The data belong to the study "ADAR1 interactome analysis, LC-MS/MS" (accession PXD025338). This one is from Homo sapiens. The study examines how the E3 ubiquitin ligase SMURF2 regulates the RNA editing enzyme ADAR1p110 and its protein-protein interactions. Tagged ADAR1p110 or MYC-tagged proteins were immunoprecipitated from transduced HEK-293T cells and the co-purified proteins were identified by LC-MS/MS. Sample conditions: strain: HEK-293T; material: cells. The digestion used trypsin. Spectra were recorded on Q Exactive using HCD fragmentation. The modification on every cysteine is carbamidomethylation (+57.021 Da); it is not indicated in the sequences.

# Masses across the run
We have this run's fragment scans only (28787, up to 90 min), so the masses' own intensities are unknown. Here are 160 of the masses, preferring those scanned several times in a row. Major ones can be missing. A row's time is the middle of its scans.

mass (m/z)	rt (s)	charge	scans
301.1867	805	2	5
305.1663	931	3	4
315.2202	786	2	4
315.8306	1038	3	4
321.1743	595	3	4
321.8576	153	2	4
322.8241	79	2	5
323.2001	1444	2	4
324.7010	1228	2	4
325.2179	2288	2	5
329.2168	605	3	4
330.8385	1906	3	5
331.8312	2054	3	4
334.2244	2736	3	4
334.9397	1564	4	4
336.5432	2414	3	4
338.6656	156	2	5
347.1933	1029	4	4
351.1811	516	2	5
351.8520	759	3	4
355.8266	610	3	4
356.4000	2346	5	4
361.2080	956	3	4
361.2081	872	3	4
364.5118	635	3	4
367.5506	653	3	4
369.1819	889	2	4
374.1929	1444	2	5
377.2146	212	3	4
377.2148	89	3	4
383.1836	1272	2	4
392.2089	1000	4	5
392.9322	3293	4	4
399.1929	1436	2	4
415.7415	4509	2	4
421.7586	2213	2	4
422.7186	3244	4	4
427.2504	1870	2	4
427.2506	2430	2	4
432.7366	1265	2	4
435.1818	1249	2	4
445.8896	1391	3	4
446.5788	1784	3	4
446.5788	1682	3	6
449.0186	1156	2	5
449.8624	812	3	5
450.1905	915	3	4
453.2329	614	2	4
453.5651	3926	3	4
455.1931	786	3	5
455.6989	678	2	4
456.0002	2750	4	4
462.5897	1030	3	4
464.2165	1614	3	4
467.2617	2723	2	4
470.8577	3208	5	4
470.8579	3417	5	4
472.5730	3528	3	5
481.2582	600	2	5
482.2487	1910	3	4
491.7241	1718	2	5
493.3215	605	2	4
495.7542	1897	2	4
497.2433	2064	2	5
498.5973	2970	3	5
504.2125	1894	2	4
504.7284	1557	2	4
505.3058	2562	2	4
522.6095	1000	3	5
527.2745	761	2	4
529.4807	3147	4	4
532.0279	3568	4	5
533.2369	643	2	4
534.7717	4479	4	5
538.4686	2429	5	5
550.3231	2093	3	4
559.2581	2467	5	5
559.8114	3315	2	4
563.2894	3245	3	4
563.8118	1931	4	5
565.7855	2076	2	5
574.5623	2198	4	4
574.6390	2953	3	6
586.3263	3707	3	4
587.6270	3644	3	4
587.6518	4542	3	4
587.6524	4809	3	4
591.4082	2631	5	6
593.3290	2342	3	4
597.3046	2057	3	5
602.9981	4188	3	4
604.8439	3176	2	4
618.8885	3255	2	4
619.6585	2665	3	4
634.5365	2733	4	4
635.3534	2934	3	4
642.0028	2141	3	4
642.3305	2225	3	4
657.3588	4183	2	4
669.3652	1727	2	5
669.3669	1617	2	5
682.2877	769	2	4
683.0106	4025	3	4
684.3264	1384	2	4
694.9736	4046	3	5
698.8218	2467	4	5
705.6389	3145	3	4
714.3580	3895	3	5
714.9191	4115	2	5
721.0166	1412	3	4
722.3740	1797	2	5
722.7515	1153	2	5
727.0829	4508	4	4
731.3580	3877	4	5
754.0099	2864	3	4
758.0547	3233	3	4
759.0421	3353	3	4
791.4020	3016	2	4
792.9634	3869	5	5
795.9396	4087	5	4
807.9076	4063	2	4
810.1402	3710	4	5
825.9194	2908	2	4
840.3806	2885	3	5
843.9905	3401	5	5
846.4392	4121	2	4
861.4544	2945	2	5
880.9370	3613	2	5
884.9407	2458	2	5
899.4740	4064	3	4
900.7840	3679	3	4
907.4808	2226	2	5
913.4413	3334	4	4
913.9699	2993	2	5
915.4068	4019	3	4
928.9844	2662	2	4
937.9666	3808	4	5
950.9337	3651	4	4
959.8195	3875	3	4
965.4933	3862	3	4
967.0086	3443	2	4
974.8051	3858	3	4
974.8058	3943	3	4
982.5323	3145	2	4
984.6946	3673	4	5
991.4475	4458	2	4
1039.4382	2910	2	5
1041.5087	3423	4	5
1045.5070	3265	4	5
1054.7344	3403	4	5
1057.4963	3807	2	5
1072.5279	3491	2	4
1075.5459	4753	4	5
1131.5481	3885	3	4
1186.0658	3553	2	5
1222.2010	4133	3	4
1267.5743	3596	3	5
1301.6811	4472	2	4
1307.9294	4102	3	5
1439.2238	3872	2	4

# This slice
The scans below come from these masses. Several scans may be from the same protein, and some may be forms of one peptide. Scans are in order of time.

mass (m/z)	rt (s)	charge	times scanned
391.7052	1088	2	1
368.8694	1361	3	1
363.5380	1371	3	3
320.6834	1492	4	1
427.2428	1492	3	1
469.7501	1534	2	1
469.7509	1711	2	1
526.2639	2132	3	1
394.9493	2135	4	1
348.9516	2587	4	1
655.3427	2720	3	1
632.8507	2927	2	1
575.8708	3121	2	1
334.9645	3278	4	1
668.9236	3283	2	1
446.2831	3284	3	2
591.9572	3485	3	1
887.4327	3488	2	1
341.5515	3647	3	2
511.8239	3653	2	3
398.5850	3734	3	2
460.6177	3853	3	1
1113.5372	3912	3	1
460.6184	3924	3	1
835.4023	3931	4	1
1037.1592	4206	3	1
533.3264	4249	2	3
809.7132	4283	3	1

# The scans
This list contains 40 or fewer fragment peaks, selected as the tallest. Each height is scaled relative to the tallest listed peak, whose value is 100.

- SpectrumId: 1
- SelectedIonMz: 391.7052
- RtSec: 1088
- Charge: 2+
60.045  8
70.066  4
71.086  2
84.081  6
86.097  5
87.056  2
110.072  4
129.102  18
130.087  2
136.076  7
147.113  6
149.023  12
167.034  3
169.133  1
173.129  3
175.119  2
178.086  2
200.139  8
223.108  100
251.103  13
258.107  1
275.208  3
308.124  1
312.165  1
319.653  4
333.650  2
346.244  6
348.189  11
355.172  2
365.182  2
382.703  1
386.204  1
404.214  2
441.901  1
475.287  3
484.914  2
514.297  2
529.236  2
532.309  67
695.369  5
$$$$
Peak assignments: 60.05 (a1); 84.08 (imm(K-17)); 129.10 (y1-18); 130.09 (y1-17); 136.08 (imm(Y)); 147.11 (y1); 200.14 (internal-AK); 223.11 (a2); 251.10 (b2); 258.11 (internal-GEA); 275.21 (y2); 308.12 (b3); 346.24 (y3); 348.19 (y6(2+)); 382.70 (precursor-18(2+)); 386.20 (internal-GEAK); 475.29 (y4); 514.30 (y5-18); 532.31 (y5); 695.37 (y6)
Candidates, best first:
* SYGEAKK | 99%
From: Double-stranded RNA-specific adenosine deaminase (ADAR, P55265)

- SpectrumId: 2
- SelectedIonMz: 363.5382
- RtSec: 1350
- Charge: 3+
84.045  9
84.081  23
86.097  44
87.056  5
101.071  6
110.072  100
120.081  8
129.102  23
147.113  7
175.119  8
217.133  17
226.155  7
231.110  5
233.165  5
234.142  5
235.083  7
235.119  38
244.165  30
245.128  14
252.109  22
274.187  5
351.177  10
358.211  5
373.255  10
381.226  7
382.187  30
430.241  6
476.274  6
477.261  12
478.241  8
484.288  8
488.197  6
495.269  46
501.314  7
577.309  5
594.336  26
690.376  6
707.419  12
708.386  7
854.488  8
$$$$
Peak assignments: 84.08 (imm(K-17)); 86.10 (imm(L/I)); 87.06 (imm(N)); 110.07 (imm(H)); 120.08 (imm(F)); 129.10 (y1-18); 147.11 (y1); 217.13 (internal-PF-28); 226.16 (y2-18); 235.12 (b2); 244.17 (y2); 245.13 (internal-PF); 252.11 (internal-NH); 351.18 (internal-VNH); 358.21 (internal-PFI); 381.23 (y3); 382.19 (b3); 476.27 (y8(2+)); 477.26 (b4-18); 478.24 (y4-17); 495.27 (b4); 577.31 (y5-17); 594.34 (b5); 690.38 (b6-18); 707.42 (y6); 708.39 (b6); 854.49 (y7)
Candidates, best first:
* HPFIVNHPK | 99%
From: Double-stranded RNA-specific adenosine deaminase (ADAR, P55265)

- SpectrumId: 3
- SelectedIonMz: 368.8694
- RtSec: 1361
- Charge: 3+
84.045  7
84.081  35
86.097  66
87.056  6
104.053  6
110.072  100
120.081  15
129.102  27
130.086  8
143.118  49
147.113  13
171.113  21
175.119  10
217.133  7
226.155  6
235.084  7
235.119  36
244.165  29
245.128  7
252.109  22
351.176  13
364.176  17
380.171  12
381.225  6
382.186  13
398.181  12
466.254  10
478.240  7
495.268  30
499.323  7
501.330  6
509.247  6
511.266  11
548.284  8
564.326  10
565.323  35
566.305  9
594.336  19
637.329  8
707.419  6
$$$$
Peak assignments: 84.08 (imm(K-17)); 86.10 (imm(L/I)); 87.06 (imm(N)); 110.07 (imm(H)); 120.08 (imm(F)); 129.10 (y1-18); 130.09 (y1-17); 147.11 (y1); 217.13 (internal-PF-28); 226.16 (y2-18); 235.12 (internal-HP); 244.17 (y2); 245.13 (internal-PF); 252.11 (internal-NH); 351.18 (internal-VNH); 380.17 (b3-18); 381.23 (y3); 398.18 (b3); 478.24 (y4-17); 495.27 (y4); 511.27 (b4); 594.34 (y5); 707.42 (y6)
Candidates, best first:
* H[Oxidation]PFIVNHPK | 25%
* HP[Oxidation]FIVNHPK | 15%
Too few site-determining ions to place the modification firmly.
From: Double-stranded RNA-specific adenosine deaminase (ADAR, P55265), if the peptide is right

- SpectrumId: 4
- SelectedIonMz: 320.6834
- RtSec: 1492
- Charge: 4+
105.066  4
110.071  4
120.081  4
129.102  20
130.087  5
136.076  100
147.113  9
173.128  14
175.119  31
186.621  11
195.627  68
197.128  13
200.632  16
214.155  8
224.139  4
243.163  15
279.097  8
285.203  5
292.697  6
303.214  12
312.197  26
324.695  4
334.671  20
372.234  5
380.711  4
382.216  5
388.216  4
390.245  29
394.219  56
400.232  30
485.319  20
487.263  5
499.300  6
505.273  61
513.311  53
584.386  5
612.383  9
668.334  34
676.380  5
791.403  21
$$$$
Peak assignments: 129.10 (a2); 136.08 (imm(Y)); 175.12 (y1); 186.62 (y3-18(2+)); 195.63 (y3(2+)); 279.10 (internal-YD); 285.20 (a3); 303.21 (y2); 334.67 (y5(2+)); 372.23 (y3-18); 390.25 (y3); 394.22 (y10(3+)); 400.23 (internal-GRVS); 487.26 (y4-18); 499.30 (b5); 505.27 (y4); 584.39 (a6); 612.38 (b6); 668.33 (y5)
Candidates, best first:
* VGRVSIYDSKR | 99%
From: Double-stranded RNA-specific adenosine deaminase (ADAR, P55265)

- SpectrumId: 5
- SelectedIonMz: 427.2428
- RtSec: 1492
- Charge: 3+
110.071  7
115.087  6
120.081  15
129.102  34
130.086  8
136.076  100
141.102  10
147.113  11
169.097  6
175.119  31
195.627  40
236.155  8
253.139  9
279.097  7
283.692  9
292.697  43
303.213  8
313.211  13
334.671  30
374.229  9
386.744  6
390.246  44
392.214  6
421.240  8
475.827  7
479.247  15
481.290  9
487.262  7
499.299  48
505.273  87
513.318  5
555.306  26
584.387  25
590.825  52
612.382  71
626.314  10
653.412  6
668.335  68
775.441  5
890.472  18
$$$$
Same neutral mass as scan 4, in a different charge state and at about the same time. Recurring here: that scan's b6, y1, y2, y3, y3(2+), y4, y5 and y5(2+).
Peak assignments: 129.10 (a2); 136.08 (imm(Y)); 175.12 (y1); 195.63 (y3(2+)); 253.14 (y4(2+)); 279.10 (internal-YD); 303.21 (y2); 334.67 (y5(2+)); 390.25 (y3); 421.24 (precursor-18(3+)); 481.29 (b5-18); 487.26 (y4-18); 499.30 (b5); 505.27 (y4); 584.39 (a6); 590.83 (y10(2+)); 612.38 (b6); 668.34 (y5); 775.44 (b7); 890.47 (b8)
Candidates, best first:
* VGRVSIYDSKR | 99%
From: Double-stranded RNA-specific adenosine deaminase (ADAR, P55265)

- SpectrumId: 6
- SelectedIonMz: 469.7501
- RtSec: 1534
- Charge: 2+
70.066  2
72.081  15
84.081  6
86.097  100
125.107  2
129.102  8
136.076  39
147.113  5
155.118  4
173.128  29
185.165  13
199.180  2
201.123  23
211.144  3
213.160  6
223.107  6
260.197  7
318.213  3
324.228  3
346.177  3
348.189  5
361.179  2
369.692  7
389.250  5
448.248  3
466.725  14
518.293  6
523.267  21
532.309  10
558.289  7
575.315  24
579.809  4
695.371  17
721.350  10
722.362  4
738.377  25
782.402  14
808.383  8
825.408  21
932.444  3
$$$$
Peak assignments: 84.08 (imm(K-17)); 86.10 (imm(L/I)); 129.10 (y1-18); 136.08 (imm(Y)); 147.11 (y1); 173.13 (a2); 201.12 (b2); 318.21 (y2); 346.18 (b3-18); 361.18 (y6-17(2+)); 369.69 (y6(2+)); 389.25 (y3); 518.29 (y4); 558.29 (y5-17); 575.32 (y5); 721.35 (y6-17); 738.38 (y6); 808.38 (y7-17); 825.41 (y7)
Candidates, best first:
* LSYGEAK[Carbamyl]K | 90%
From: Double-stranded RNA-specific adenosine deaminase (ADAR, P55265)

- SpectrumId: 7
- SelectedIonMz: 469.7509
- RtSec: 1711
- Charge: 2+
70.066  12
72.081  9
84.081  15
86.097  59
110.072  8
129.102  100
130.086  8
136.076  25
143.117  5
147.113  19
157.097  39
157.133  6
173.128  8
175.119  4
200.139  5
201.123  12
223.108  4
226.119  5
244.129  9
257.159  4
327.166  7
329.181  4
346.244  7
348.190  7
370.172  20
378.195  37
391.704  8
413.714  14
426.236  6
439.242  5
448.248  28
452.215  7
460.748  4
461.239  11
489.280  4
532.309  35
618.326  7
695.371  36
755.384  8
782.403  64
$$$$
Relative to scan 1, the neutral mass is about 156.09 Da heavier. The peaks in common include scan 1's y1, y3, y5, y6 and y6(2+).
Peak assignments: 84.08 (imm(K-17)); 86.10 (imm(L/I)); 129.10 (a1); 130.09 (y1-17); 136.08 (imm(Y)); 147.11 (y1); 157.10 (b1); 200.14 (internal-AK); 226.12 (b2-18); 244.13 (b2); 329.18 (internal-EAK); 346.24 (y3); 348.19 (y6(2+)); 391.70 (y7(2+)); 460.75 (precursor-18(2+)); 461.24 (precursor-17(2+)); 532.31 (y5); 695.37 (y6); 782.40 (y7)
Candidates, best first:
* [Carbamyl]-LSYGEAKK | 85%
From: Double-stranded RNA-specific adenosine deaminase (ADAR, P55265)

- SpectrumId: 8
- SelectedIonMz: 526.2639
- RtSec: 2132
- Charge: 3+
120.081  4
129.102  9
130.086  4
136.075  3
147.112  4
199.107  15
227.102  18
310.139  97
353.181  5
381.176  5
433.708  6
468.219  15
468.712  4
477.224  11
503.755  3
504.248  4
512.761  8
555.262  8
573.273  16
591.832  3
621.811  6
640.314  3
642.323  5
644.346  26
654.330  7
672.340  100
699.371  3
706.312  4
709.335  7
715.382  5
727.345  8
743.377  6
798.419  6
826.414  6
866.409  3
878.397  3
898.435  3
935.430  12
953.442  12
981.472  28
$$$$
Peak assignments: 120.08 (imm(F)); 129.10 (y1-18); 130.09 (y1-17); 136.08 (imm(Y)); 147.11 (y1); 706.31 (b6); 709.34 (y11-17(2+)); 878.40 (b8)
Candidates, best first:
* AARDYETAKNYFK | 90%
From: Double-stranded RNA-specific adenosine deaminase (ADAR, P55265)

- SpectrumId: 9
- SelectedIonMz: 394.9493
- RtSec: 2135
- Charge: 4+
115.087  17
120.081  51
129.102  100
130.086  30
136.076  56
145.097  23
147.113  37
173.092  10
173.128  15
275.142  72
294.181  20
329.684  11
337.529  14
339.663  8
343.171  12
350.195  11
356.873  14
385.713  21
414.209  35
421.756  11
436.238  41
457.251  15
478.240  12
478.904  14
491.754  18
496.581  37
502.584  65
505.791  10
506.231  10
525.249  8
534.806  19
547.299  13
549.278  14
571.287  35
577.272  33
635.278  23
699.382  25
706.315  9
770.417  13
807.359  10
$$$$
Peak assignments: 115.09 (a2); 120.08 (imm(F)); 129.10 (y1-18); 130.09 (y1-17); 136.08 (imm(Y)); 145.10 (internal-TA-28); 147.11 (y1); 173.09 (internal-TA); 294.18 (y2); 343.17 (internal-ARD); 350.20 (y5(2+)); 385.71 (y6(2+)); 414.21 (b4); 436.24 (y7(2+)); 478.90 (y11(3+)); 491.75 (y8-18(2+)); 502.58 (y12(3+)); 549.28 (a5); 571.29 (y4); 577.27 (b5); 699.38 (y5); 706.32 (b6); 770.42 (y6); 807.36 (b7)
Candidates, best first:
* AARDYETAKNYFK | 99%
From: Double-stranded RNA-specific adenosine deaminase (ADAR, P55265)

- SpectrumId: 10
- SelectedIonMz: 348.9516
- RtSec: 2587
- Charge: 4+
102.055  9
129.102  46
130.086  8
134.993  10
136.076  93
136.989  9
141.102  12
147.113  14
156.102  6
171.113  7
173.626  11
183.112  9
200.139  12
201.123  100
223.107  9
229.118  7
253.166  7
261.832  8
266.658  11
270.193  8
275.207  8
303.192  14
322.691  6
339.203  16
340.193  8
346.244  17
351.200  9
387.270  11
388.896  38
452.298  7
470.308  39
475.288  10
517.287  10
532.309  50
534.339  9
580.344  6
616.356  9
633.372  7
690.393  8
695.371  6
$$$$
Against scan 1, this peptide measures about 610.38 Da heavier. The peaks in common include scan 1's y1, y2, y3, y4, y5 and y6.
Peak assignments: 102.06 (imm(E)); 129.10 (y1-18); 130.09 (y1-17); 136.08 (imm(Y)); 147.11 (y1); 173.63 (y3(2+)); 200.14 (internal-AK); 201.12 (a2); 229.12 (b2); 266.66 (y5(2+)); 270.19 (internal-LR); 275.21 (y2); 346.24 (y3); 351.20 (y9(3+)); 388.90 (y10(3+)); 470.31 (internal-LRLS); 475.29 (y4); 517.29 (y9-18(2+)); 532.31 (y5); 695.37 (y6)
Candidates, best first:
* DLLRLSYGEAKK | 99%
From: Double-stranded RNA-specific adenosine deaminase (ADAR, P55265)

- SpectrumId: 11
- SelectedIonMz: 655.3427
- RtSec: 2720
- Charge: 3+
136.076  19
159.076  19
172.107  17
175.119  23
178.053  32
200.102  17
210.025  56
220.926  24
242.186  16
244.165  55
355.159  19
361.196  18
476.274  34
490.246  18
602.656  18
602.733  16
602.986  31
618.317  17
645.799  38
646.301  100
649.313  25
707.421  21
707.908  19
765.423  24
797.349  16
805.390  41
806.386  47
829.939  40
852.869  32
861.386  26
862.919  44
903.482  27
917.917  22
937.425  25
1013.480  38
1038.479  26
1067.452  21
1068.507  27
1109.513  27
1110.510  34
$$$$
Against scan 2, the neutral mass is about 875.41 Da heavier. Shared peaks include that scan's y2, y6 and y8(2+).
Peak assignments: 159.08 (b2); 244.17 (y2); 476.27 (y8(2+)); 602.66 (y15(3+)); 602.99 (y15(3+) isotope); 707.42 (y6); 707.91 (y12(2+)); 765.42 (y13(2+)); 829.94 (y14(2+)); 903.48 (y15(2+)); 1013.48 (b9)
Candidates, best first:
* SAFEDGLRHPFIVNHPK | 90%
From: Double-stranded RNA-specific adenosine deaminase (ADAR, P55265)

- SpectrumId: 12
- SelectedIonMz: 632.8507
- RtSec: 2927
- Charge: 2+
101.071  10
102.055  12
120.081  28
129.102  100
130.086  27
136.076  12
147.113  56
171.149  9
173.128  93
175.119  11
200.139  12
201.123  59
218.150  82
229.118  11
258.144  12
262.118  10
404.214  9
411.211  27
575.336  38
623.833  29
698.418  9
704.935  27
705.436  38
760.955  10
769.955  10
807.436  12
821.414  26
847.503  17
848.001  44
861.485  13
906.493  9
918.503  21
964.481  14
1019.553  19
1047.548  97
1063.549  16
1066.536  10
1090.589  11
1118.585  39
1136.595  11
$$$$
Relative to scan 10, the neutral mass is about 128.09 Da lighter. The peaks in common include scan 10's b2 and y1. Shifted by that mass: that scan's y3 to 218.15 (y2 here), y5 to 404.21 (y4 here).
Peak assignments: 102.06 (imm(E)); 129.10 (y1-18); 130.09 (y1-17); 136.08 (imm(Y)); 147.11 (y1); 200.14 (y2-18); 201.12 (a2); 218.15 (y2); 229.12 (b2); 404.21 (y4); 575.34 (y10(2+)); 698.42 (b6); 861.49 (b7); 918.50 (b8); 1019.55 (y9-17); 1047.55 (b9); 1090.59 (a10); 1118.59 (b10)
Candidates, best first:
* DLLRLSYGEAK | 99%
From: Double-stranded RNA-specific adenosine deaminase (ADAR, P55265)

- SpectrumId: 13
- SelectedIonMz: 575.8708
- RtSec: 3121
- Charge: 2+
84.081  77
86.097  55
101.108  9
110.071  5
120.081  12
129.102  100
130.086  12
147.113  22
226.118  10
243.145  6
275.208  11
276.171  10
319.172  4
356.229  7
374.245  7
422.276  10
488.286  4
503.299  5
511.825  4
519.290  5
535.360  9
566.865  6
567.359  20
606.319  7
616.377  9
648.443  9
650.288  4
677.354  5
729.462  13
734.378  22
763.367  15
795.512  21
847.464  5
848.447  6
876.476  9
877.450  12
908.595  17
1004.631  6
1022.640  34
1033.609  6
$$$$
Peak assignments: 84.08 (imm(K-17)); 86.10 (imm(L/I)); 101.11 (a1); 120.08 (imm(F)); 129.10 (y1-18); 130.09 (y1-17); 147.11 (y1); 226.12 (b2-17); 243.15 (b2); 275.21 (y2); 276.17 (internal-FK); 356.23 (b3); 374.25 (internal-IFL); 422.28 (y3); 488.29 (internal-NIFL); 503.30 (b4); 511.83 (y8(2+)); 535.36 (y4); 566.87 (precursor-18(2+)); 567.36 (precursor-17(2+)); 616.38 (b5); 648.44 (y5); 729.46 (b6); 795.51 (y6); 908.60 (y7); 1004.63 (b8); 1022.64 (y8)
Candidates, best first:
* KNIFLLFKK | 99%
From: Double-stranded RNA-specific adenosine deaminase (ADAR, P55265)
Further peaks fit a co-eluting peptide: YRSDGALLLGASSLSGR [z=3] - 319.17 (y3); 519.29 (y5); 606.32 (y6); 650.29 (b6); 677.35 (y7); 734.38 (y8); 847.46 (y9)

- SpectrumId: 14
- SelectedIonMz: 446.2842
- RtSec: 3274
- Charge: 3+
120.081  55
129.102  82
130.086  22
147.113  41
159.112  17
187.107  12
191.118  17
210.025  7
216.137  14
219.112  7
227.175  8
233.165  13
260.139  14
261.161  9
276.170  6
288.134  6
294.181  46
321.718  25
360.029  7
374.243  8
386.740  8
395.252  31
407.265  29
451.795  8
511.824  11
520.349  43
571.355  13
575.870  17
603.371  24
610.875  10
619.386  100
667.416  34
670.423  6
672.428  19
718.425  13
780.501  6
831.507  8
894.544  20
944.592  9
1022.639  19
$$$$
Peak assignments: 120.08 (imm(F)); 129.10 (y1-18); 130.09 (y1-17); 147.11 (y1); 159.11 (a2); 187.11 (b2); 227.18 (internal-LL); 233.17 (internal-IF-28); 261.16 (internal-IF); 276.17 (y2-18); 294.18 (y2); 374.24 (internal-IFL); 407.27 (y3); 511.82 (y8(2+)); 520.35 (y4); 575.87 (y9(2+)); 610.88 (y10-17(2+)); 619.39 (y10(2+)); 667.42 (y5); 670.42 (b6); 780.50 (y6); 894.54 (y7); 1022.64 (y8)
Candidates, best first:
* VSKKNIFLLFK | 99%
From: Double-stranded RNA-specific adenosine deaminase (ADAR, P55265)

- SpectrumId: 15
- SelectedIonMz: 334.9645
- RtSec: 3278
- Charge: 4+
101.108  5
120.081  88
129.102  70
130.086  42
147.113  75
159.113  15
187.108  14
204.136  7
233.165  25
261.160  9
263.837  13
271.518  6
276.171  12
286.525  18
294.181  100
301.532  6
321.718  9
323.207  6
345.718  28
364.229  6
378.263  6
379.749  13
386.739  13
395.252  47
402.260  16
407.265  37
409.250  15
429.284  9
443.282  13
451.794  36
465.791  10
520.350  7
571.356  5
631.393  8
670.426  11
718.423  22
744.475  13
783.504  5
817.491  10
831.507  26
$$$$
Same neutral mass as scan 14, in a different charge state and at about the same time. Shared peaks include scan 14's b2, b6, y1, y2, y3 and y4.
Peak assignments: 101.11 (imm(K)); 120.08 (imm(F)); 129.10 (y1-18); 130.09 (y1-17); 147.11 (y1); 159.11 (a2); 187.11 (b2); 204.14 (y3(2+)); 233.17 (internal-IF-28); 261.16 (internal-IF); 276.17 (y2-18); 294.18 (y2); 407.27 (y3); 409.25 (b7(2+)); 465.79 (b8(2+)); 520.35 (y4); 670.43 (b6); 817.49 (b7)
Candidates, best first:
* VSKKNIFLLFK | 99%
From: Double-stranded RNA-specific adenosine deaminase (ADAR, P55265)

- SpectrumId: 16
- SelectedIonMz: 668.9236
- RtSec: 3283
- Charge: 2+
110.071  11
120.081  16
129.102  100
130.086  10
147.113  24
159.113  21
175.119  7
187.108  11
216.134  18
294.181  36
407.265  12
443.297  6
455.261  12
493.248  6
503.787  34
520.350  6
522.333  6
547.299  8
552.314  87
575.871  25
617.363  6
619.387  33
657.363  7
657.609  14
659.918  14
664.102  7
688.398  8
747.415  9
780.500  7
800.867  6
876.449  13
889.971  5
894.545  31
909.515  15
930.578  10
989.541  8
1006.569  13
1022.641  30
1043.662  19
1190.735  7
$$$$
The same neutral mass as scan 14, at another charge and at about the same time. The peaks in common include that scan's y2, y3, y4, y6, y7, y8, y9(2+) and y10(2+).
Peak assignments: 120.08 (imm(F)); 129.10 (y1-18); 130.09 (y1-17); 147.11 (y1); 159.11 (a2); 187.11 (b2); 216.13 (internal-SK); 294.18 (y2); 407.27 (y3); 443.30 (b4); 520.35 (y4); 522.33 (b9(2+)); 575.87 (y9(2+)); 619.39 (y10(2+)); 659.92 (precursor-18(2+)); 780.50 (y6); 894.55 (y7); 930.58 (b8); 1022.64 (y8); 1043.66 (b9); 1190.74 (b10)
Candidates, best first:
* VSKKNIFLLFK | 99%
From: Double-stranded RNA-specific adenosine deaminase (ADAR, P55265)

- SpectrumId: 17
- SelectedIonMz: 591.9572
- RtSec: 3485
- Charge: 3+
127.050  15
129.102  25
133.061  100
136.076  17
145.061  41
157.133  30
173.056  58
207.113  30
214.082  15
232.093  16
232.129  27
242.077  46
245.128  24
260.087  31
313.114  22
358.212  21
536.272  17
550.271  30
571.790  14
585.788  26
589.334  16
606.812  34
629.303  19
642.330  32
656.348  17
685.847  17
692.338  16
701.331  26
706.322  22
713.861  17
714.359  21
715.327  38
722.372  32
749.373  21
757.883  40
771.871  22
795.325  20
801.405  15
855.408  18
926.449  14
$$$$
Peak assignments: 133.06 (y1); 145.06 (a2); 173.06 (b2); 232.09 (a3); 232.13 (y2); 242.08 (b3-18); 245.13 (internal-PF); 260.09 (b3); 313.11 (b4-18); 358.21 (internal-PFI); 589.33 (y5); 706.32 (b13-18(2+)); 713.86 (y12-17(2+)); 714.36 (y12-17(2+) isotope); 715.33 (b13(2+)); 722.37 (y12(2+)); 749.37 (y13-17(2+)); 771.87 (b14(2+)); 801.41 (y14(2+))
Candidates, best first:
* DGSAFEDGLRHPFIVN | 90%
From: Double-stranded RNA-specific adenosine deaminase (ADAR, P55265)

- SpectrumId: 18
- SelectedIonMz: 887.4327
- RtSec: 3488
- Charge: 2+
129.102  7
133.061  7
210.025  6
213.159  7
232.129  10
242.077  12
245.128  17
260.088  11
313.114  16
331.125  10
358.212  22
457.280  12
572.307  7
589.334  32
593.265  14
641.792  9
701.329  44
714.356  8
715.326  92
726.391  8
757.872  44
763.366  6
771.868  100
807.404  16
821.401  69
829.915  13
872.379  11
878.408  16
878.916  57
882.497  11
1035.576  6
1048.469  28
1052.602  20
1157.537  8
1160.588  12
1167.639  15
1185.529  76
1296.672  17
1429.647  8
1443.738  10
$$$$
The same neutral mass as scan 17, in a different charge state and at about the same time. Shared peaks include scan 17's b3, b13(2+), b14(2+), y1, y2 and y5.
Peak assignments: 133.06 (y1); 213.16 (internal-IV); 232.13 (y2); 242.08 (b3-18); 245.13 (internal-PF); 260.09 (b3); 313.11 (b4-18); 331.13 (b4); 358.21 (internal-PFI); 457.28 (internal-PFIV); 572.31 (y5-17); 589.33 (y5); 593.27 (b11(2+)); 641.79 (b12(2+)); 715.33 (b13(2+)); 726.39 (y6); 771.87 (b14(2+)); 821.40 (b15(2+)); 829.92 (y15(2+)); 878.92 (precursor-17(2+)); 882.50 (y7); 1035.58 (y9-17); 1048.47 (b10); 1052.60 (y9); 1157.54 (a11); 1185.53 (b11); 1296.67 (y11); 1429.65 (b13); 1443.74 (y12)
Candidates, best first:
* DGSAFEDGLRHPFIVN | 99%
From: Double-stranded RNA-specific adenosine deaminase (ADAR, P55265)

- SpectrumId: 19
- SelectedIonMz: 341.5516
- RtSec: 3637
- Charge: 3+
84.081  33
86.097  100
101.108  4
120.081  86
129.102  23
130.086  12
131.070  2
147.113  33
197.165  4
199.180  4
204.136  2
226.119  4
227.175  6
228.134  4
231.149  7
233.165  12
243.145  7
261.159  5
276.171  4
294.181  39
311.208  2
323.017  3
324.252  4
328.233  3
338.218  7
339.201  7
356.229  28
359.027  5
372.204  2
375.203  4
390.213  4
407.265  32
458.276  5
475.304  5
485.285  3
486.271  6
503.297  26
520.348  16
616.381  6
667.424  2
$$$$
Compared with scan 13, the neutral mass is about 128.09 Da lighter. Shared peaks include scan 13's b2, b3, b4, b5 and y1. Shifted by that mass: scan 13's y3 to 294.18 (y2 here), y4 to 407.27 (y3 here), y5 to 520.35 (y4 here).
Peak assignments: 84.08 (imm(K-17)); 86.10 (imm(L/I)); 101.11 (a1); 120.08 (imm(F)); 129.10 (y1-18); 130.09 (y1-17); 147.11 (y1); 199.18 (internal-LL-28); 204.14 (y3(2+)); 226.12 (b2-17); 227.18 (internal-LL); 228.13 (internal-NI); 233.17 (internal-IF-28); 243.15 (b2); 261.16 (internal-IF); 276.17 (y2-18); 294.18 (y2); 328.23 (a3); 338.22 (b3-18); 339.20 (b3-17); 356.23 (b3); 375.20 (internal-NIF); 407.27 (y3); 475.30 (a4); 485.29 (b4-18); 486.27 (b4-17); 503.30 (b4); 520.35 (y4); 616.38 (b5)
Candidates, best first:
* KNIFLLFK | 99%
From: Double-stranded RNA-specific adenosine deaminase (ADAR, P55265)

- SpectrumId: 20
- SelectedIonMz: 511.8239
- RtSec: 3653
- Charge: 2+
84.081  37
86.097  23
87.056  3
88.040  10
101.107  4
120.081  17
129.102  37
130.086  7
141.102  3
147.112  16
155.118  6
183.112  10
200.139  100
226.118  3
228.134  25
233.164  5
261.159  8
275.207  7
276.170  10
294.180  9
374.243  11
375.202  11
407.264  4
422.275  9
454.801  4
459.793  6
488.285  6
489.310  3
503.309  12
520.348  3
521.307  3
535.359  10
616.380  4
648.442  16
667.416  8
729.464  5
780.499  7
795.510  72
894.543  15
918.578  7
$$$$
Compared with scan 13, the neutral mass is about 128.09 Da lighter. The peaks in common include scan 13's y1, y2, y3, y4, y5 and y6. Shifted by that mass: scan 13's b3 to 228.13 (b2 here), b4 to 375.20 (b3 here), b5 to 488.29 (b4 here).
Peak assignments: 84.08 (imm(K-17)); 86.10 (imm(L/I)); 87.06 (a1); 101.11 (imm(K)); 120.08 (imm(F)); 129.10 (y1-18); 130.09 (y1-17); 147.11 (y1); 200.14 (a2); 228.13 (b2); 233.16 (internal-IF-28); 261.16 (internal-IF); 275.21 (y2); 276.17 (internal-FK); 374.24 (internal-IFL); 375.20 (b3); 422.28 (y3); 454.80 (y7(2+)); 488.29 (b4); 503.31 (precursor-17(2+)); 535.36 (y4); 648.44 (y5); 795.51 (y6)
Candidates, best first:
* NIFLLFKK | 85%
* KNIFLLFK | 10%
The fragments do not clearly separate these candidates.
From: Double-stranded RNA-specific adenosine deaminase (ADAR, P55265)

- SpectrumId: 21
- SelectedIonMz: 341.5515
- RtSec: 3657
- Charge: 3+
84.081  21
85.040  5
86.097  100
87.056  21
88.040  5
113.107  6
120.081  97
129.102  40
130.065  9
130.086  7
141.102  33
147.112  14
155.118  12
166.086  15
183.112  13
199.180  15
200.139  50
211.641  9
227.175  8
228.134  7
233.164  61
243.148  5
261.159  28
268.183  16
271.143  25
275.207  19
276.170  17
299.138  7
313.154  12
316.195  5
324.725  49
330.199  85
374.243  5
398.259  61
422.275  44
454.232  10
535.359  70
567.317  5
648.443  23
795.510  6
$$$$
The same neutral mass as scan 20, in a different charge state and at about the same time. The peaks in common include that scan's b2, y1, y2, y3, y4, y5 and y6.
Peak assignments: 84.08 (imm(K-17)); 86.10 (imm(L/I)); 87.06 (a1); 120.08 (imm(F)); 129.10 (y1-18); 130.09 (y1-17); 147.11 (y1); 199.18 (internal-LL-28); 200.14 (a2); 211.64 (y3(2+)); 227.18 (internal-LL); 228.13 (b2); 233.16 (internal-IF-28); 261.16 (internal-IF); 268.18 (y4(2+)); 275.21 (y2); 276.17 (internal-FK); 324.73 (y5(2+)); 374.24 (internal-IFL); 398.26 (y6(2+)); 422.28 (y3); 535.36 (y4); 648.44 (y5); 795.51 (y6)
Candidates, best first:
* NIFLLFKK | 99%
From: Double-stranded RNA-specific adenosine deaminase (ADAR, P55265)

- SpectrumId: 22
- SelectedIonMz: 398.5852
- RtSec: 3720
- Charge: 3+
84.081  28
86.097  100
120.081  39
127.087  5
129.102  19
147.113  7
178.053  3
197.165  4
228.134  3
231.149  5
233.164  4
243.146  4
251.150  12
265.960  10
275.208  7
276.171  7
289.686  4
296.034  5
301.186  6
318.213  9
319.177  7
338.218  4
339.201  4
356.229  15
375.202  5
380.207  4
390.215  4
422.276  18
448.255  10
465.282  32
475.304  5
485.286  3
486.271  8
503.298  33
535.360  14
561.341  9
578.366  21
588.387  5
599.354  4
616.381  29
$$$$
Compared with scan 13, this peptide measures about 43.01 Da heavier. The peaks in common include that scan's b2, b3, b4, b5 and y1. Shifted by that mass: scan 13's y2 to 318.21, y3 to 465.28, y4 to 578.37.
Peak assignments: 84.08 (imm(K-17)); 86.10 (imm(L/I)); 120.08 (imm(F)); 129.10 (y1-18); 147.11 (y1); 228.13 (internal-NI); 243.15 (b2); 289.69 (y4(2+)); 301.19 (y2-17); 318.21 (y2); 319.18 (internal-FK[Carbamyl]); 338.22 (b3-18); 339.20 (b3-17); 356.23 (b3); 375.20 (internal-NIF); 448.26 (y3-17); 465.28 (y3); 475.30 (a4); 485.29 (b4-18); 486.27 (b4-17); 503.30 (b4); 561.34 (y4-17); 578.37 (y4); 588.39 (a5); 599.35 (b5-17); 616.38 (b5)
Candidates, best first:
* KNIFLLFK[Carbamyl]K | 85%
From: Double-stranded RNA-specific adenosine deaminase (ADAR, P55265)

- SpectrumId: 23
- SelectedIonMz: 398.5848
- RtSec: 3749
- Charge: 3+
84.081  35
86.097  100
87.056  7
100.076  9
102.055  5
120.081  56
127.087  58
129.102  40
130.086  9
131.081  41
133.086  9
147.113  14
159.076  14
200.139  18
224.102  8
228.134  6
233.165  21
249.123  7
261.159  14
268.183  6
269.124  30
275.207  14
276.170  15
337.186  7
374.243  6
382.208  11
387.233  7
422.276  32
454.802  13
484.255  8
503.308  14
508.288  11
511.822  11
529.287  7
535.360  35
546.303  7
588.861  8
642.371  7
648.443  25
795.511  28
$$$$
Against scan 13, the neutral mass is about 43.01 Da heavier. The peaks in common include that scan's y1, y2, y3, y4, y5, y6 and y8(2+). Moved by the same mass: scan 13's b4 to 546.30.
Peak assignments: 84.08 (imm(K-17)); 86.10 (imm(L/I)); 87.06 (imm(N)); 120.08 (imm(F)); 129.10 (y1-18); 130.09 (y1-17); 147.11 (y1); 200.14 (internal-NI-28); 228.13 (internal-NI); 233.17 (internal-IF-28); 261.16 (internal-IF); 268.18 (y4(2+)); 269.12 (b2-17); 275.21 (y2); 276.17 (internal-FK); 374.24 (internal-IFL); 382.21 (b3-17); 422.28 (y3); 454.80 (y7(2+)); 503.31 (y8-17(2+)); 511.82 (y8(2+)); 535.36 (y4); 546.30 (b4); 648.44 (y5); 795.51 (y6)
Candidates, best first:
* K[Carbamyl]NIFLLFKK | 55%
* [Carbamyl]-KNIFLLFKK | 35%
Too few site-determining ions to place the modification firmly.
From: Double-stranded RNA-specific adenosine deaminase (ADAR, P55265)

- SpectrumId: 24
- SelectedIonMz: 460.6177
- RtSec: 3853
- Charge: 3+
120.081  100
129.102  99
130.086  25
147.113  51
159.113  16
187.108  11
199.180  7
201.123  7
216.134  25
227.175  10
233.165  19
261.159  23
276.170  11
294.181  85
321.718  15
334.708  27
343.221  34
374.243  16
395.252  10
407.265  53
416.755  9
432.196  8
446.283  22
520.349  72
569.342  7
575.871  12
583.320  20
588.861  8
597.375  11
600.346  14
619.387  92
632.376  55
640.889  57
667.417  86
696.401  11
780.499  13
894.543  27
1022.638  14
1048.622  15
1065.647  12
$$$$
Against scan 16, the neutral mass is about 43.00 Da heavier. Shared peaks include scan 16's b2, y1, y2, y3, y4, y6, y7 and y8. Moved by the same mass, divided by the ion's charge: scan 16's y9(2+) to 597.38, y10(2+) to 640.89.
Peak assignments: 120.08 (imm(F)); 129.10 (y1-18); 130.09 (y1-17); 147.11 (y1); 159.11 (a2); 187.11 (b2); 199.18 (internal-LL-28); 227.18 (internal-LL); 233.17 (internal-IF-28); 261.16 (internal-IF); 276.17 (y2-18); 294.18 (y2); 374.24 (internal-IFL); 407.27 (y3); 520.35 (y4); 583.32 (b5-17); 588.86 (y9-17(2+)); 597.38 (y9(2+)); 600.35 (b5); 632.38 (y10-17(2+)); 640.89 (y10(2+)); 667.42 (y5); 696.40 (b6-17); 780.50 (y6); 894.54 (y7); 1022.64 (y8)
Candidates, best first:
* VSK[Carbamyl]KNIFLLFK | 60%
* VSKK[Carbamyl]NIFLLFK | 20%
* [Carbamyl]-VSKKNIFLLFK | 10%
Too few site-determining ions to place the modification firmly.
From: Double-stranded RNA-specific adenosine deaminase (ADAR, P55265)

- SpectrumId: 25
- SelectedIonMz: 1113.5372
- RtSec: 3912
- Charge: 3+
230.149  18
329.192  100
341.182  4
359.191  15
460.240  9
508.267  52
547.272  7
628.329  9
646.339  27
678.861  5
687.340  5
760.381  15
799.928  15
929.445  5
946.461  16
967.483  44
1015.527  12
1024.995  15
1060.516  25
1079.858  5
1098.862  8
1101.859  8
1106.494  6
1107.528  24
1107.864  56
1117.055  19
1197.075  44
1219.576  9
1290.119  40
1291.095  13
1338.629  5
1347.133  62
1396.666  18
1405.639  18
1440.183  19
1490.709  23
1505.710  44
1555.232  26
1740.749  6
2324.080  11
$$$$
Peak assignments: 230.15 (b2); 329.19 (y3); 341.18 (b3-18); 359.19 (b3); 460.24 (b4); 508.27 (y10(2+)); 547.27 (b5); 628.33 (b6-18); 646.34 (b6); 678.86 (y13(2+)); 760.38 (b7); 799.93 (y15(2+)); 946.46 (b8); 967.48 (y18(2+)); 1015.53 (y10); 1025.00 (y19(2+)); 1060.52 (y20(2+)); 1079.86 (y29(3+)); 1106.49 (b9); 1107.53 (precursor-18(3+)); 1107.86 (precursor-17(3+)); 1117.06 (y21(2+)); 1197.08 (y22(2+)); 1219.58 (b10); 1290.12 (y23(2+)); 1338.63 (y24-17(2+)); 1347.13 (y24(2+)); 1396.67 (y25(2+)); 1405.64 (b12); 1440.18 (y26(2+)); 1490.71 (y27(2+)); 1505.71 (b27(2+)); 1555.23 (y28(2+)); 1740.75 (b15); 2324.08 (b20)
Candidates, best first:
* TKETSVNWCLADGYDLEILDGTRGTVDGPR | 99%
From: Double-stranded RNA-specific adenosine deaminase (ADAR, P55265)

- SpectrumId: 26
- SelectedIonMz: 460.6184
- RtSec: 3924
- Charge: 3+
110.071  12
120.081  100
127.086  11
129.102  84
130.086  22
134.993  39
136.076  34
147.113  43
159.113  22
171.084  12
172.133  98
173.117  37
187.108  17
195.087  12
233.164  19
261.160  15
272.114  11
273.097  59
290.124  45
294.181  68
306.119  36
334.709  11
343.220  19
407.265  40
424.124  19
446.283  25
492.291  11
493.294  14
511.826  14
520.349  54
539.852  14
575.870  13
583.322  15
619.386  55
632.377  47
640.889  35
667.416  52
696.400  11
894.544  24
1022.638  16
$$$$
Peak assignments: 120.08 (imm(F)); 129.10 (y1-18); 130.09 (y1-17); 147.11 (y1); 233.16 (internal-IF-28); 261.16 (internal-IF); 294.18 (y2); 407.27 (y3); 511.83 (y8(2+)); 520.35 (y4); 575.87 (y9(2+)); 583.32 (b5-17); 619.39 (y10(2+)); 667.42 (y5); 696.40 (b6-17); 894.54 (y7); 1022.64 (y8)
Candidates, best first:
* [Carbamyl]-VSKKNIFLLFK | 50%
* VSK[Carbamyl]KNIFLLFK | 35%
Too few site-determining ions to place the modification firmly.
From: Double-stranded RNA-specific adenosine deaminase (ADAR, P55265)

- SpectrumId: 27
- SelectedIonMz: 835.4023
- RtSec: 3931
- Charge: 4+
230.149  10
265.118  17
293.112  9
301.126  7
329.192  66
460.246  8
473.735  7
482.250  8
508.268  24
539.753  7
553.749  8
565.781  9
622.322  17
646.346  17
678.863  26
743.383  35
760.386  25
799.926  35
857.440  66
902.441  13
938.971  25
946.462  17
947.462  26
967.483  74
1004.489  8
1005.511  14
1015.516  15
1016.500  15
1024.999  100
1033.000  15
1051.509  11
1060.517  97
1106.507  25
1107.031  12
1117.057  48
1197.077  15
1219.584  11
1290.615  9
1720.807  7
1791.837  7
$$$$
Same neutral mass as scan 25, in a different charge state and at about the same time. Shared peaks include that scan's y10(2+), y13(2+), y15(2+), y18(2+), y19(2+), y20(2+), y21(2+) and y22(2+).
Peak assignments: 230.15 (b2); 329.19 (y3); 460.25 (b4); 473.74 (b8(2+)); 508.27 (y10(2+)); 553.75 (b9(2+)); 565.78 (y11(2+)); 622.32 (y12(2+)); 646.35 (b6); 678.86 (y13(2+)); 743.38 (y14(2+)); 760.39 (b7); 799.93 (y15(2+)); 857.44 (y16(2+)); 938.97 (y17(2+)); 946.46 (b8); 967.48 (y18(2+)); 1015.52 (y10); 1016.50 (y19-17(2+)); 1025.00 (y19(2+)); 1051.51 (y20-18(2+)); 1060.52 (y20(2+)); 1106.51 (b9); 1117.06 (y21(2+)); 1197.08 (y22(2+)); 1219.58 (b10); 1290.62 (b11)
Candidates, best first:
* TKETSVNWCLADGYDLEILDGTRGTVDGPR | 99%
From: Double-stranded RNA-specific adenosine deaminase (ADAR, P55265)

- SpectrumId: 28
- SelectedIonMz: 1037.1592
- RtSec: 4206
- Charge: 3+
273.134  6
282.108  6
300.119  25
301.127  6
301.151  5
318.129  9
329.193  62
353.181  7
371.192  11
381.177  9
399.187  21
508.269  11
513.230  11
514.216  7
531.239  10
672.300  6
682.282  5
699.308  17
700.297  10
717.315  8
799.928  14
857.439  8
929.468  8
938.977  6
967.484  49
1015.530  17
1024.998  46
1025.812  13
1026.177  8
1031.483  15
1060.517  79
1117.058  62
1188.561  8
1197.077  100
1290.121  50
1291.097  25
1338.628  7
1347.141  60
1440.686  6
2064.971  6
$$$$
Relative to scan 27, the neutral mass is about 229.12 Da lighter. Shared peaks include scan 27's y15(2+), y16(2+), y17(2+), y18(2+), y19(2+), y20(2+), y21(2+) and y22(2+).
Peak assignments: 273.13 (internal-NW-28); 300.12 (b3-18); 301.13 (internal-NW); 301.15 (internal-SVN); 318.13 (b3); 329.19 (y3); 399.19 (b4-18); 508.27 (y10(2+)); 513.23 (b5-18); 514.22 (b5-17); 531.24 (b5); 699.31 (b6-18); 700.30 (b6-17); 717.32 (b6); 799.93 (y15(2+)); 857.44 (y16(2+)); 938.98 (y17(2+)); 967.48 (y18(2+)); 1015.53 (y10); 1025.00 (y19(2+)); 1031.48 (precursor-17(3+)); 1060.52 (y20(2+)); 1117.06 (y21(2+)); 1188.56 (y22-17(2+)); 1197.08 (y22(2+)); 1290.12 (y23(2+)); 1338.63 (y24-17(2+)); 1347.14 (y24(2+))
Candidates, best first:
* ETSVNWCLADGYDLEILDGTRGTVDGPR | 90%
From: Double-stranded RNA-specific adenosine deaminase (ADAR, P55265)

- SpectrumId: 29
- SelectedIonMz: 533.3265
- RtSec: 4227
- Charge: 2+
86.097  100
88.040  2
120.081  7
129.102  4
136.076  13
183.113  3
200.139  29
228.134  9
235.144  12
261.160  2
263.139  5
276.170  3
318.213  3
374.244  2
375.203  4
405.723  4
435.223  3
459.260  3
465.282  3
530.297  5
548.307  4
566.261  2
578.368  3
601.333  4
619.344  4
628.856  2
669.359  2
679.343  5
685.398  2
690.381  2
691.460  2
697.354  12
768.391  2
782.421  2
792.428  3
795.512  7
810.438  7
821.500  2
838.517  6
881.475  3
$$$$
Compared with scan 20, this peptide measures about 43.01 Da heavier. Shared peaks include that scan's b2 and b3. Moved by the same mass: that scan's y2 to 318.21, y3 to 465.28, y4 to 578.37, y5 to 691.46, y6 to 838.52.
Peak assignments: 86.10 (imm(L/I)); 120.08 (imm(F)); 129.10 (y1-18); 200.14 (a2); 228.13 (b2); 261.16 (internal-IF); 318.21 (y2); 374.24 (internal-IFL); 375.20 (b3); 465.28 (y3); 578.37 (y4); 691.46 (y5); 821.50 (y6-17); 838.52 (y6)
Candidates, best first:
* NIFLLFK[Carbamyl]K | 75%
From: Double-stranded RNA-specific adenosine deaminase (ADAR, P55265), if the peptide is right

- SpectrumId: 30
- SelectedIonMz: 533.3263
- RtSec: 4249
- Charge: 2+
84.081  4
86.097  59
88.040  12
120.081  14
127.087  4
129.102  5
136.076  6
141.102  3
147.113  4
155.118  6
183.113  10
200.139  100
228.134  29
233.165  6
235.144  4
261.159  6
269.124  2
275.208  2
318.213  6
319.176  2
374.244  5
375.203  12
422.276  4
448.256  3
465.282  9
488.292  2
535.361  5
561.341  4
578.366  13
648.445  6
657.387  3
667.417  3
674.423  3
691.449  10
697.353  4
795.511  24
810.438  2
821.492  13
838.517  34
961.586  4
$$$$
Against scan 20, the neutral mass is about 43.00 Da heavier. Shared peaks include that scan's b2, b3 and y1. Moved by the same mass: that scan's y2 to 318.21, y3 to 465.28, y4 to 578.37, y5 to 691.45, y6 to 838.52.
Peak assignments: 84.08 (imm(K-17)); 86.10 (imm(L/I)); 120.08 (imm(F)); 129.10 (y1-18); 147.11 (y1); 200.14 (a2); 228.13 (b2); 233.17 (internal-IF-28); 261.16 (internal-IF); 318.21 (y2); 319.18 (internal-FK[Carbamyl]); 374.24 (internal-IFL); 375.20 (b3); 448.26 (y3-17); 465.28 (y3); 561.34 (y4-17); 578.37 (y4); 674.42 (y5-17); 691.45 (y5); 821.49 (y6-17); 838.52 (y6)
Candidates, best first:
* NIFLLFK[Carbamyl]K | 90%
From: Double-stranded RNA-specific adenosine deaminase (ADAR, P55265)

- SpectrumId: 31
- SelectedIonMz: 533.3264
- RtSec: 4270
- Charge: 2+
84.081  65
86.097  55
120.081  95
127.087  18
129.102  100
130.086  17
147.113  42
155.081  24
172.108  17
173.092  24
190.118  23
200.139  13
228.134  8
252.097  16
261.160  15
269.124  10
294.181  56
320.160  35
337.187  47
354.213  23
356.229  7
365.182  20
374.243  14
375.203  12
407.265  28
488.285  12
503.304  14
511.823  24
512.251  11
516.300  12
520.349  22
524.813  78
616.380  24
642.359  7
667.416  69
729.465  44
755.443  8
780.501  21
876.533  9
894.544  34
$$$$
Relative to scan 19, the neutral mass is about 43.01 Da heavier. Shared peaks include that scan's y1, y2, y3 and y4.
Peak assignments: 84.08 (imm(K-17)); 86.10 (imm(L/I)); 120.08 (imm(F)); 129.10 (y1-18); 130.09 (y1-17); 147.11 (y1); 172.11 (b1); 200.14 (internal-NI-28); 228.13 (internal-NI); 261.16 (internal-IF); 269.12 (b2-17); 294.18 (y2); 374.24 (internal-IFL); 375.20 (internal-NIF); 407.27 (y3); 488.29 (internal-NIFL); 520.35 (y4); 524.81 (precursor-17(2+)); 642.36 (b5-17); 667.42 (y5); 755.44 (b6-17); 780.50 (y6); 894.54 (y7)
Candidates, best first:
* [Carbamyl]-KNIFLLFK | 90%
From: Double-stranded RNA-specific adenosine deaminase (ADAR, P55265)

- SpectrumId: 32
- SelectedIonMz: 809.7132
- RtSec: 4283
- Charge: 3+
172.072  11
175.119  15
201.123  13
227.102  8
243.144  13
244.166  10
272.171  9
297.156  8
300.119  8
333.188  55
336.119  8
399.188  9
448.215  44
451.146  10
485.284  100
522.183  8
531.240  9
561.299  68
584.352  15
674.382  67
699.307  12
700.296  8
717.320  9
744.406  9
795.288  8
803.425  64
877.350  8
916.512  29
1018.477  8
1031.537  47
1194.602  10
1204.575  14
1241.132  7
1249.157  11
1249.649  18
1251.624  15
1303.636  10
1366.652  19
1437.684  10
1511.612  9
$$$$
Compared with scan 28, this peptide measures about 682.34 Da lighter. The peaks in common include that scan's b5 and b6. Moved by the same mass: that scan's y10 to 333.19 (y3 here).
Peak assignments: 175.12 (y1); 300.12 (b3-18); 333.19 (y3); 336.12 (internal-DGY); 399.19 (b4-18); 448.22 (y4); 451.15 (internal-DGYD); 531.24 (b5); 561.30 (y5); 674.38 (y6); 699.31 (b6-18); 700.30 (b6-17); 717.32 (b6); 803.43 (y7); 877.35 (b7); 916.51 (y8); 1031.54 (y9); 1194.60 (y10); 1251.62 (y11); 1366.65 (y12); 1437.68 (y13); 1511.61 (b13)
Candidates, best first:
* ETSVNWCLADGYDLEILDGTR | 99%
From: Double-stranded RNA-specific adenosine deaminase (ADAR, P55265)

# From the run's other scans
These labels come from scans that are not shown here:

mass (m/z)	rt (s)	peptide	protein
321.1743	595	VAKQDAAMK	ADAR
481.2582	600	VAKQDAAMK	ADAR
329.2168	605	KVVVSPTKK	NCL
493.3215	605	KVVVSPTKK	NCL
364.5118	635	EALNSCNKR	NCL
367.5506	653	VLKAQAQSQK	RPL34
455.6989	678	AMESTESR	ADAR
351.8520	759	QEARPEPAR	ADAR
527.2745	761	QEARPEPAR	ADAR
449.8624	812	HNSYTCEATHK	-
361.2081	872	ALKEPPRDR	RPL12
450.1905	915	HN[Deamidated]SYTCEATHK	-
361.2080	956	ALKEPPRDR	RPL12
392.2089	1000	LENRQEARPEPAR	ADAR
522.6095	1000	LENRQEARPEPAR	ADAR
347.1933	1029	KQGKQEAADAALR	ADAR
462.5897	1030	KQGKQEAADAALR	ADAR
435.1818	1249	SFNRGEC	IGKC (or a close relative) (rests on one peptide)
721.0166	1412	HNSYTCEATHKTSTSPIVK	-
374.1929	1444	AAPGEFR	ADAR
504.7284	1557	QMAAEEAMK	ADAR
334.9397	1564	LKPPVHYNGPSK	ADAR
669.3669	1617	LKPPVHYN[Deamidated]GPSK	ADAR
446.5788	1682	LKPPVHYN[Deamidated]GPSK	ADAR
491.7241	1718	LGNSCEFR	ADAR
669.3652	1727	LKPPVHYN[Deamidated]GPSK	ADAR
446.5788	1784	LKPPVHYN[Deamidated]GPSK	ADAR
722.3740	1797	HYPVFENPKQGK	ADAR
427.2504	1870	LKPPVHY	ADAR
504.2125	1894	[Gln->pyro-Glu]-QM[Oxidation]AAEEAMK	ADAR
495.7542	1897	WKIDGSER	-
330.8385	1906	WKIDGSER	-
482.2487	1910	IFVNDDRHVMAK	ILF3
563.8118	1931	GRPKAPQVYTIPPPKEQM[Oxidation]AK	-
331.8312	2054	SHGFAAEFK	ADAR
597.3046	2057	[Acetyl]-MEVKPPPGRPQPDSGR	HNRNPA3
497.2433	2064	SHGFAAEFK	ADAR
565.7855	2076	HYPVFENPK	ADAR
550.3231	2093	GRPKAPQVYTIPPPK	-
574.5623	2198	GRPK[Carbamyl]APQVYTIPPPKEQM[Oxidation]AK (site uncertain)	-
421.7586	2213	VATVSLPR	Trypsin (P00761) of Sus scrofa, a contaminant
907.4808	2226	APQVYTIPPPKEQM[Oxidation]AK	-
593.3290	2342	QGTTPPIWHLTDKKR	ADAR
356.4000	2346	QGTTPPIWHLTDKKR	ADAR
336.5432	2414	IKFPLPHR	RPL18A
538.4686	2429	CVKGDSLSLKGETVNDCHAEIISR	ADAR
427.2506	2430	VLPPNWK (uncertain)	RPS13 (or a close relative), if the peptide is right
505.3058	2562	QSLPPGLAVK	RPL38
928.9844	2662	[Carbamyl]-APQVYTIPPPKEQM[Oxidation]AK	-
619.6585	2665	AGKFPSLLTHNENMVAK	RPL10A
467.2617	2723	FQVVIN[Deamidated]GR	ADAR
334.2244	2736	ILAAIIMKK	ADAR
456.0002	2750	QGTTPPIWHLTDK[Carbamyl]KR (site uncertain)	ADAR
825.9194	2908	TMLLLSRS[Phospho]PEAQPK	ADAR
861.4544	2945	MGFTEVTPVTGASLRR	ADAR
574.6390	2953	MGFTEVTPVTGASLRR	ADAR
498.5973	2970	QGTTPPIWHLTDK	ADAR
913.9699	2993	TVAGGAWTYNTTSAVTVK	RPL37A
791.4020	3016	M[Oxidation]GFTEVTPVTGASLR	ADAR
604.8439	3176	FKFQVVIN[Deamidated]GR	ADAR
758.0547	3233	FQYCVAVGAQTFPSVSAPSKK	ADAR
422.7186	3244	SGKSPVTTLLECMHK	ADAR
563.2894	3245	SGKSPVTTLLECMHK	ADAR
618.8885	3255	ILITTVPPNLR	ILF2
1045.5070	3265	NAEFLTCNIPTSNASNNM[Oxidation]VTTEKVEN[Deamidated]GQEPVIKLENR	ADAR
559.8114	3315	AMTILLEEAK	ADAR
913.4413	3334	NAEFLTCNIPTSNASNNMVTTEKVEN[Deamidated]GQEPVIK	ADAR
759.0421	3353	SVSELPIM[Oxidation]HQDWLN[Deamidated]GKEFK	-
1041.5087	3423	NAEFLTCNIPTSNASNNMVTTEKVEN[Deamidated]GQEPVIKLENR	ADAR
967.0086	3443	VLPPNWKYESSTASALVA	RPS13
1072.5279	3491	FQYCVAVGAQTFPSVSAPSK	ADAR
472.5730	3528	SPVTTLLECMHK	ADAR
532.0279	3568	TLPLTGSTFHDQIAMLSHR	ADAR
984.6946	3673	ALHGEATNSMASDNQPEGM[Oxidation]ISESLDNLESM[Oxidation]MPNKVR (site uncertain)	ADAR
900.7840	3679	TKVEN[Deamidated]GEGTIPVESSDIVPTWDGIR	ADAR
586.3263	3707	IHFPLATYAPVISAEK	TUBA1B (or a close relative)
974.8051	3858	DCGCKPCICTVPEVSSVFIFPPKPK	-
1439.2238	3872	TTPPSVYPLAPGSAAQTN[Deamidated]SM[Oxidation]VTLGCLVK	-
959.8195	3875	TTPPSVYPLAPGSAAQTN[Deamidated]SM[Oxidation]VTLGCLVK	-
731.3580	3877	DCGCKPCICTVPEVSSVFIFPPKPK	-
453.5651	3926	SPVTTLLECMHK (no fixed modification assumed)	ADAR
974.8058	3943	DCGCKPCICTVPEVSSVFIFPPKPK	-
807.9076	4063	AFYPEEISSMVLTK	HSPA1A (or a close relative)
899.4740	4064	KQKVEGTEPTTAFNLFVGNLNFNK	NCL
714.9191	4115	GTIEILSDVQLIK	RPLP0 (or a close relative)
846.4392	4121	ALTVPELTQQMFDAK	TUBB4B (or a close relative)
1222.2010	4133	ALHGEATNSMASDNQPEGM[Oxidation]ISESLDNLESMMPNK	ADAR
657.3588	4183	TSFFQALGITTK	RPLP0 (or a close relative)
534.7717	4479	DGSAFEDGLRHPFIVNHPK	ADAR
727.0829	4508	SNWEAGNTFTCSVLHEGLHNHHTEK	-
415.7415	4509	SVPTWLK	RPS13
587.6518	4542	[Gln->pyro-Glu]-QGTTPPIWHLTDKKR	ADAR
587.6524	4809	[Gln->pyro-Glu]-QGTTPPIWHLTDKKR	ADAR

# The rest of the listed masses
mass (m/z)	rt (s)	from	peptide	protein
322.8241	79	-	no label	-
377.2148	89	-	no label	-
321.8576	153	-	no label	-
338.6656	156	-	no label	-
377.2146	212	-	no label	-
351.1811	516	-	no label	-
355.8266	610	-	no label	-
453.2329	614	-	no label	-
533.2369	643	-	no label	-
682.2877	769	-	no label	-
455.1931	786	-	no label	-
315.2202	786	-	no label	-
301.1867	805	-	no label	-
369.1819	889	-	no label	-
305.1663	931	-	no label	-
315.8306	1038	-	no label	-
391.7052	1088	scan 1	SYGEAKK	ADAR
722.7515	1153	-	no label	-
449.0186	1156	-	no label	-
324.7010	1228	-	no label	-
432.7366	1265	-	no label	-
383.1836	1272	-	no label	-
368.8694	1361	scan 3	H[Oxidation]PFIVNHPK (only a guess)	ADAR, if the peptide is right
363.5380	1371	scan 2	HPFIVNHPK	ADAR
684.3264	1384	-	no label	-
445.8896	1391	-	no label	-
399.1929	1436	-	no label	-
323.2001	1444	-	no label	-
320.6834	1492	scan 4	VGRVSIYDSKR	ADAR
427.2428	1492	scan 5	VGRVSIYDSKR	ADAR
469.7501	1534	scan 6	LSYGEAK[Carbamyl]K	ADAR
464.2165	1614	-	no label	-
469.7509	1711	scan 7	[Carbamyl]-LSYGEAKK	ADAR
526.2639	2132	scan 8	AARDYETAKNYFK	ADAR
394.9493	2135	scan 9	AARDYETAKNYFK	ADAR
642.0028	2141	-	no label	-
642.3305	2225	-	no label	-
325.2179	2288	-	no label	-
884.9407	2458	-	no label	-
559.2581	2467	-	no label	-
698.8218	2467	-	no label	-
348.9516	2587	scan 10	DLLRLSYGEAKK	ADAR
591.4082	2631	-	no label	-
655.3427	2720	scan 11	SAFEDGLRHPFIVNHPK	ADAR
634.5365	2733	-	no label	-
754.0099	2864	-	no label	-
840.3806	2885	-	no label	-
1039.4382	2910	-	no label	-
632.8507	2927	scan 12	DLLRLSYGEAK	ADAR
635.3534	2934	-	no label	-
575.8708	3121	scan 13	KNIFLLFKK	ADAR
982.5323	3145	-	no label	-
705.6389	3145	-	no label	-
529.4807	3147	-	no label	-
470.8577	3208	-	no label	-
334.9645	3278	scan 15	VSKKNIFLLFK	ADAR
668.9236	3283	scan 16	VSKKNIFLLFK	ADAR
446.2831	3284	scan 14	VSKKNIFLLFK	ADAR
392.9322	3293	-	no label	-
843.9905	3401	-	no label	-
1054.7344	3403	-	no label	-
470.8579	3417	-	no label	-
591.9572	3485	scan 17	DGSAFEDGLRHPFIVN	ADAR
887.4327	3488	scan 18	DGSAFEDGLRHPFIVN	ADAR
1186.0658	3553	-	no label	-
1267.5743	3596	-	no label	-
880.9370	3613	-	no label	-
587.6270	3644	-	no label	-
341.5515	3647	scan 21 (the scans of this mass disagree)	NIFLLFKK	ADAR
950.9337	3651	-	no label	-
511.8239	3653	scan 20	NIFLLFKK	ADAR
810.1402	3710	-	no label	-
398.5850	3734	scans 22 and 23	KNIFLLFK[Carbamyl]K	ADAR
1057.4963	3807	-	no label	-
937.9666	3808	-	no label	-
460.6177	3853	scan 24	VSK[Carbamyl]KNIFLLFK (site uncertain)	ADAR
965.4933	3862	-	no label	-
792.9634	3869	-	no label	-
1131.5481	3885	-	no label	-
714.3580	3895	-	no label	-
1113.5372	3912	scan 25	TKETSVNWCLADGYDLEILDGTRGTVDGPR	ADAR
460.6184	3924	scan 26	[Carbamyl]-VSKKNIFLLFK (site uncertain)	ADAR
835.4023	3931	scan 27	TKETSVNWCLADGYDLEILDGTRGTVDGPR	ADAR
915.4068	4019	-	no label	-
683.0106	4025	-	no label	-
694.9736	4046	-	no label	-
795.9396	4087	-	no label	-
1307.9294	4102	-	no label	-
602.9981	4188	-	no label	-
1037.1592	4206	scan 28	ETSVNWCLADGYDLEILDGTRGTVDGPR	ADAR
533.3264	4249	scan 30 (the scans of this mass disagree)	NIFLLFK[Carbamyl]K	ADAR
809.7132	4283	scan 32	ETSVNWCLADGYDLEILDGTR	ADAR
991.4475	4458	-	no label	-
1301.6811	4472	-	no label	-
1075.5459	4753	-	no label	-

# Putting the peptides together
- Scans 1, 2, 4, 5, 6, 7, 8, 9, 10, 11, 12, 13, 14, 15, 16, 17, 18, 19, 20, 21, 22, 23, 24, 25, 26, 27, 28, 30, 31 and 32: 16 peptides of Double-stranded RNA-specific adenosine deaminase (ADAR, P55265). These scans cover residues 1087-1116, 1121-1150, 1156-1167 and 1176-1200 of its 1226 residues. Scans 3 and 29 may belong here too.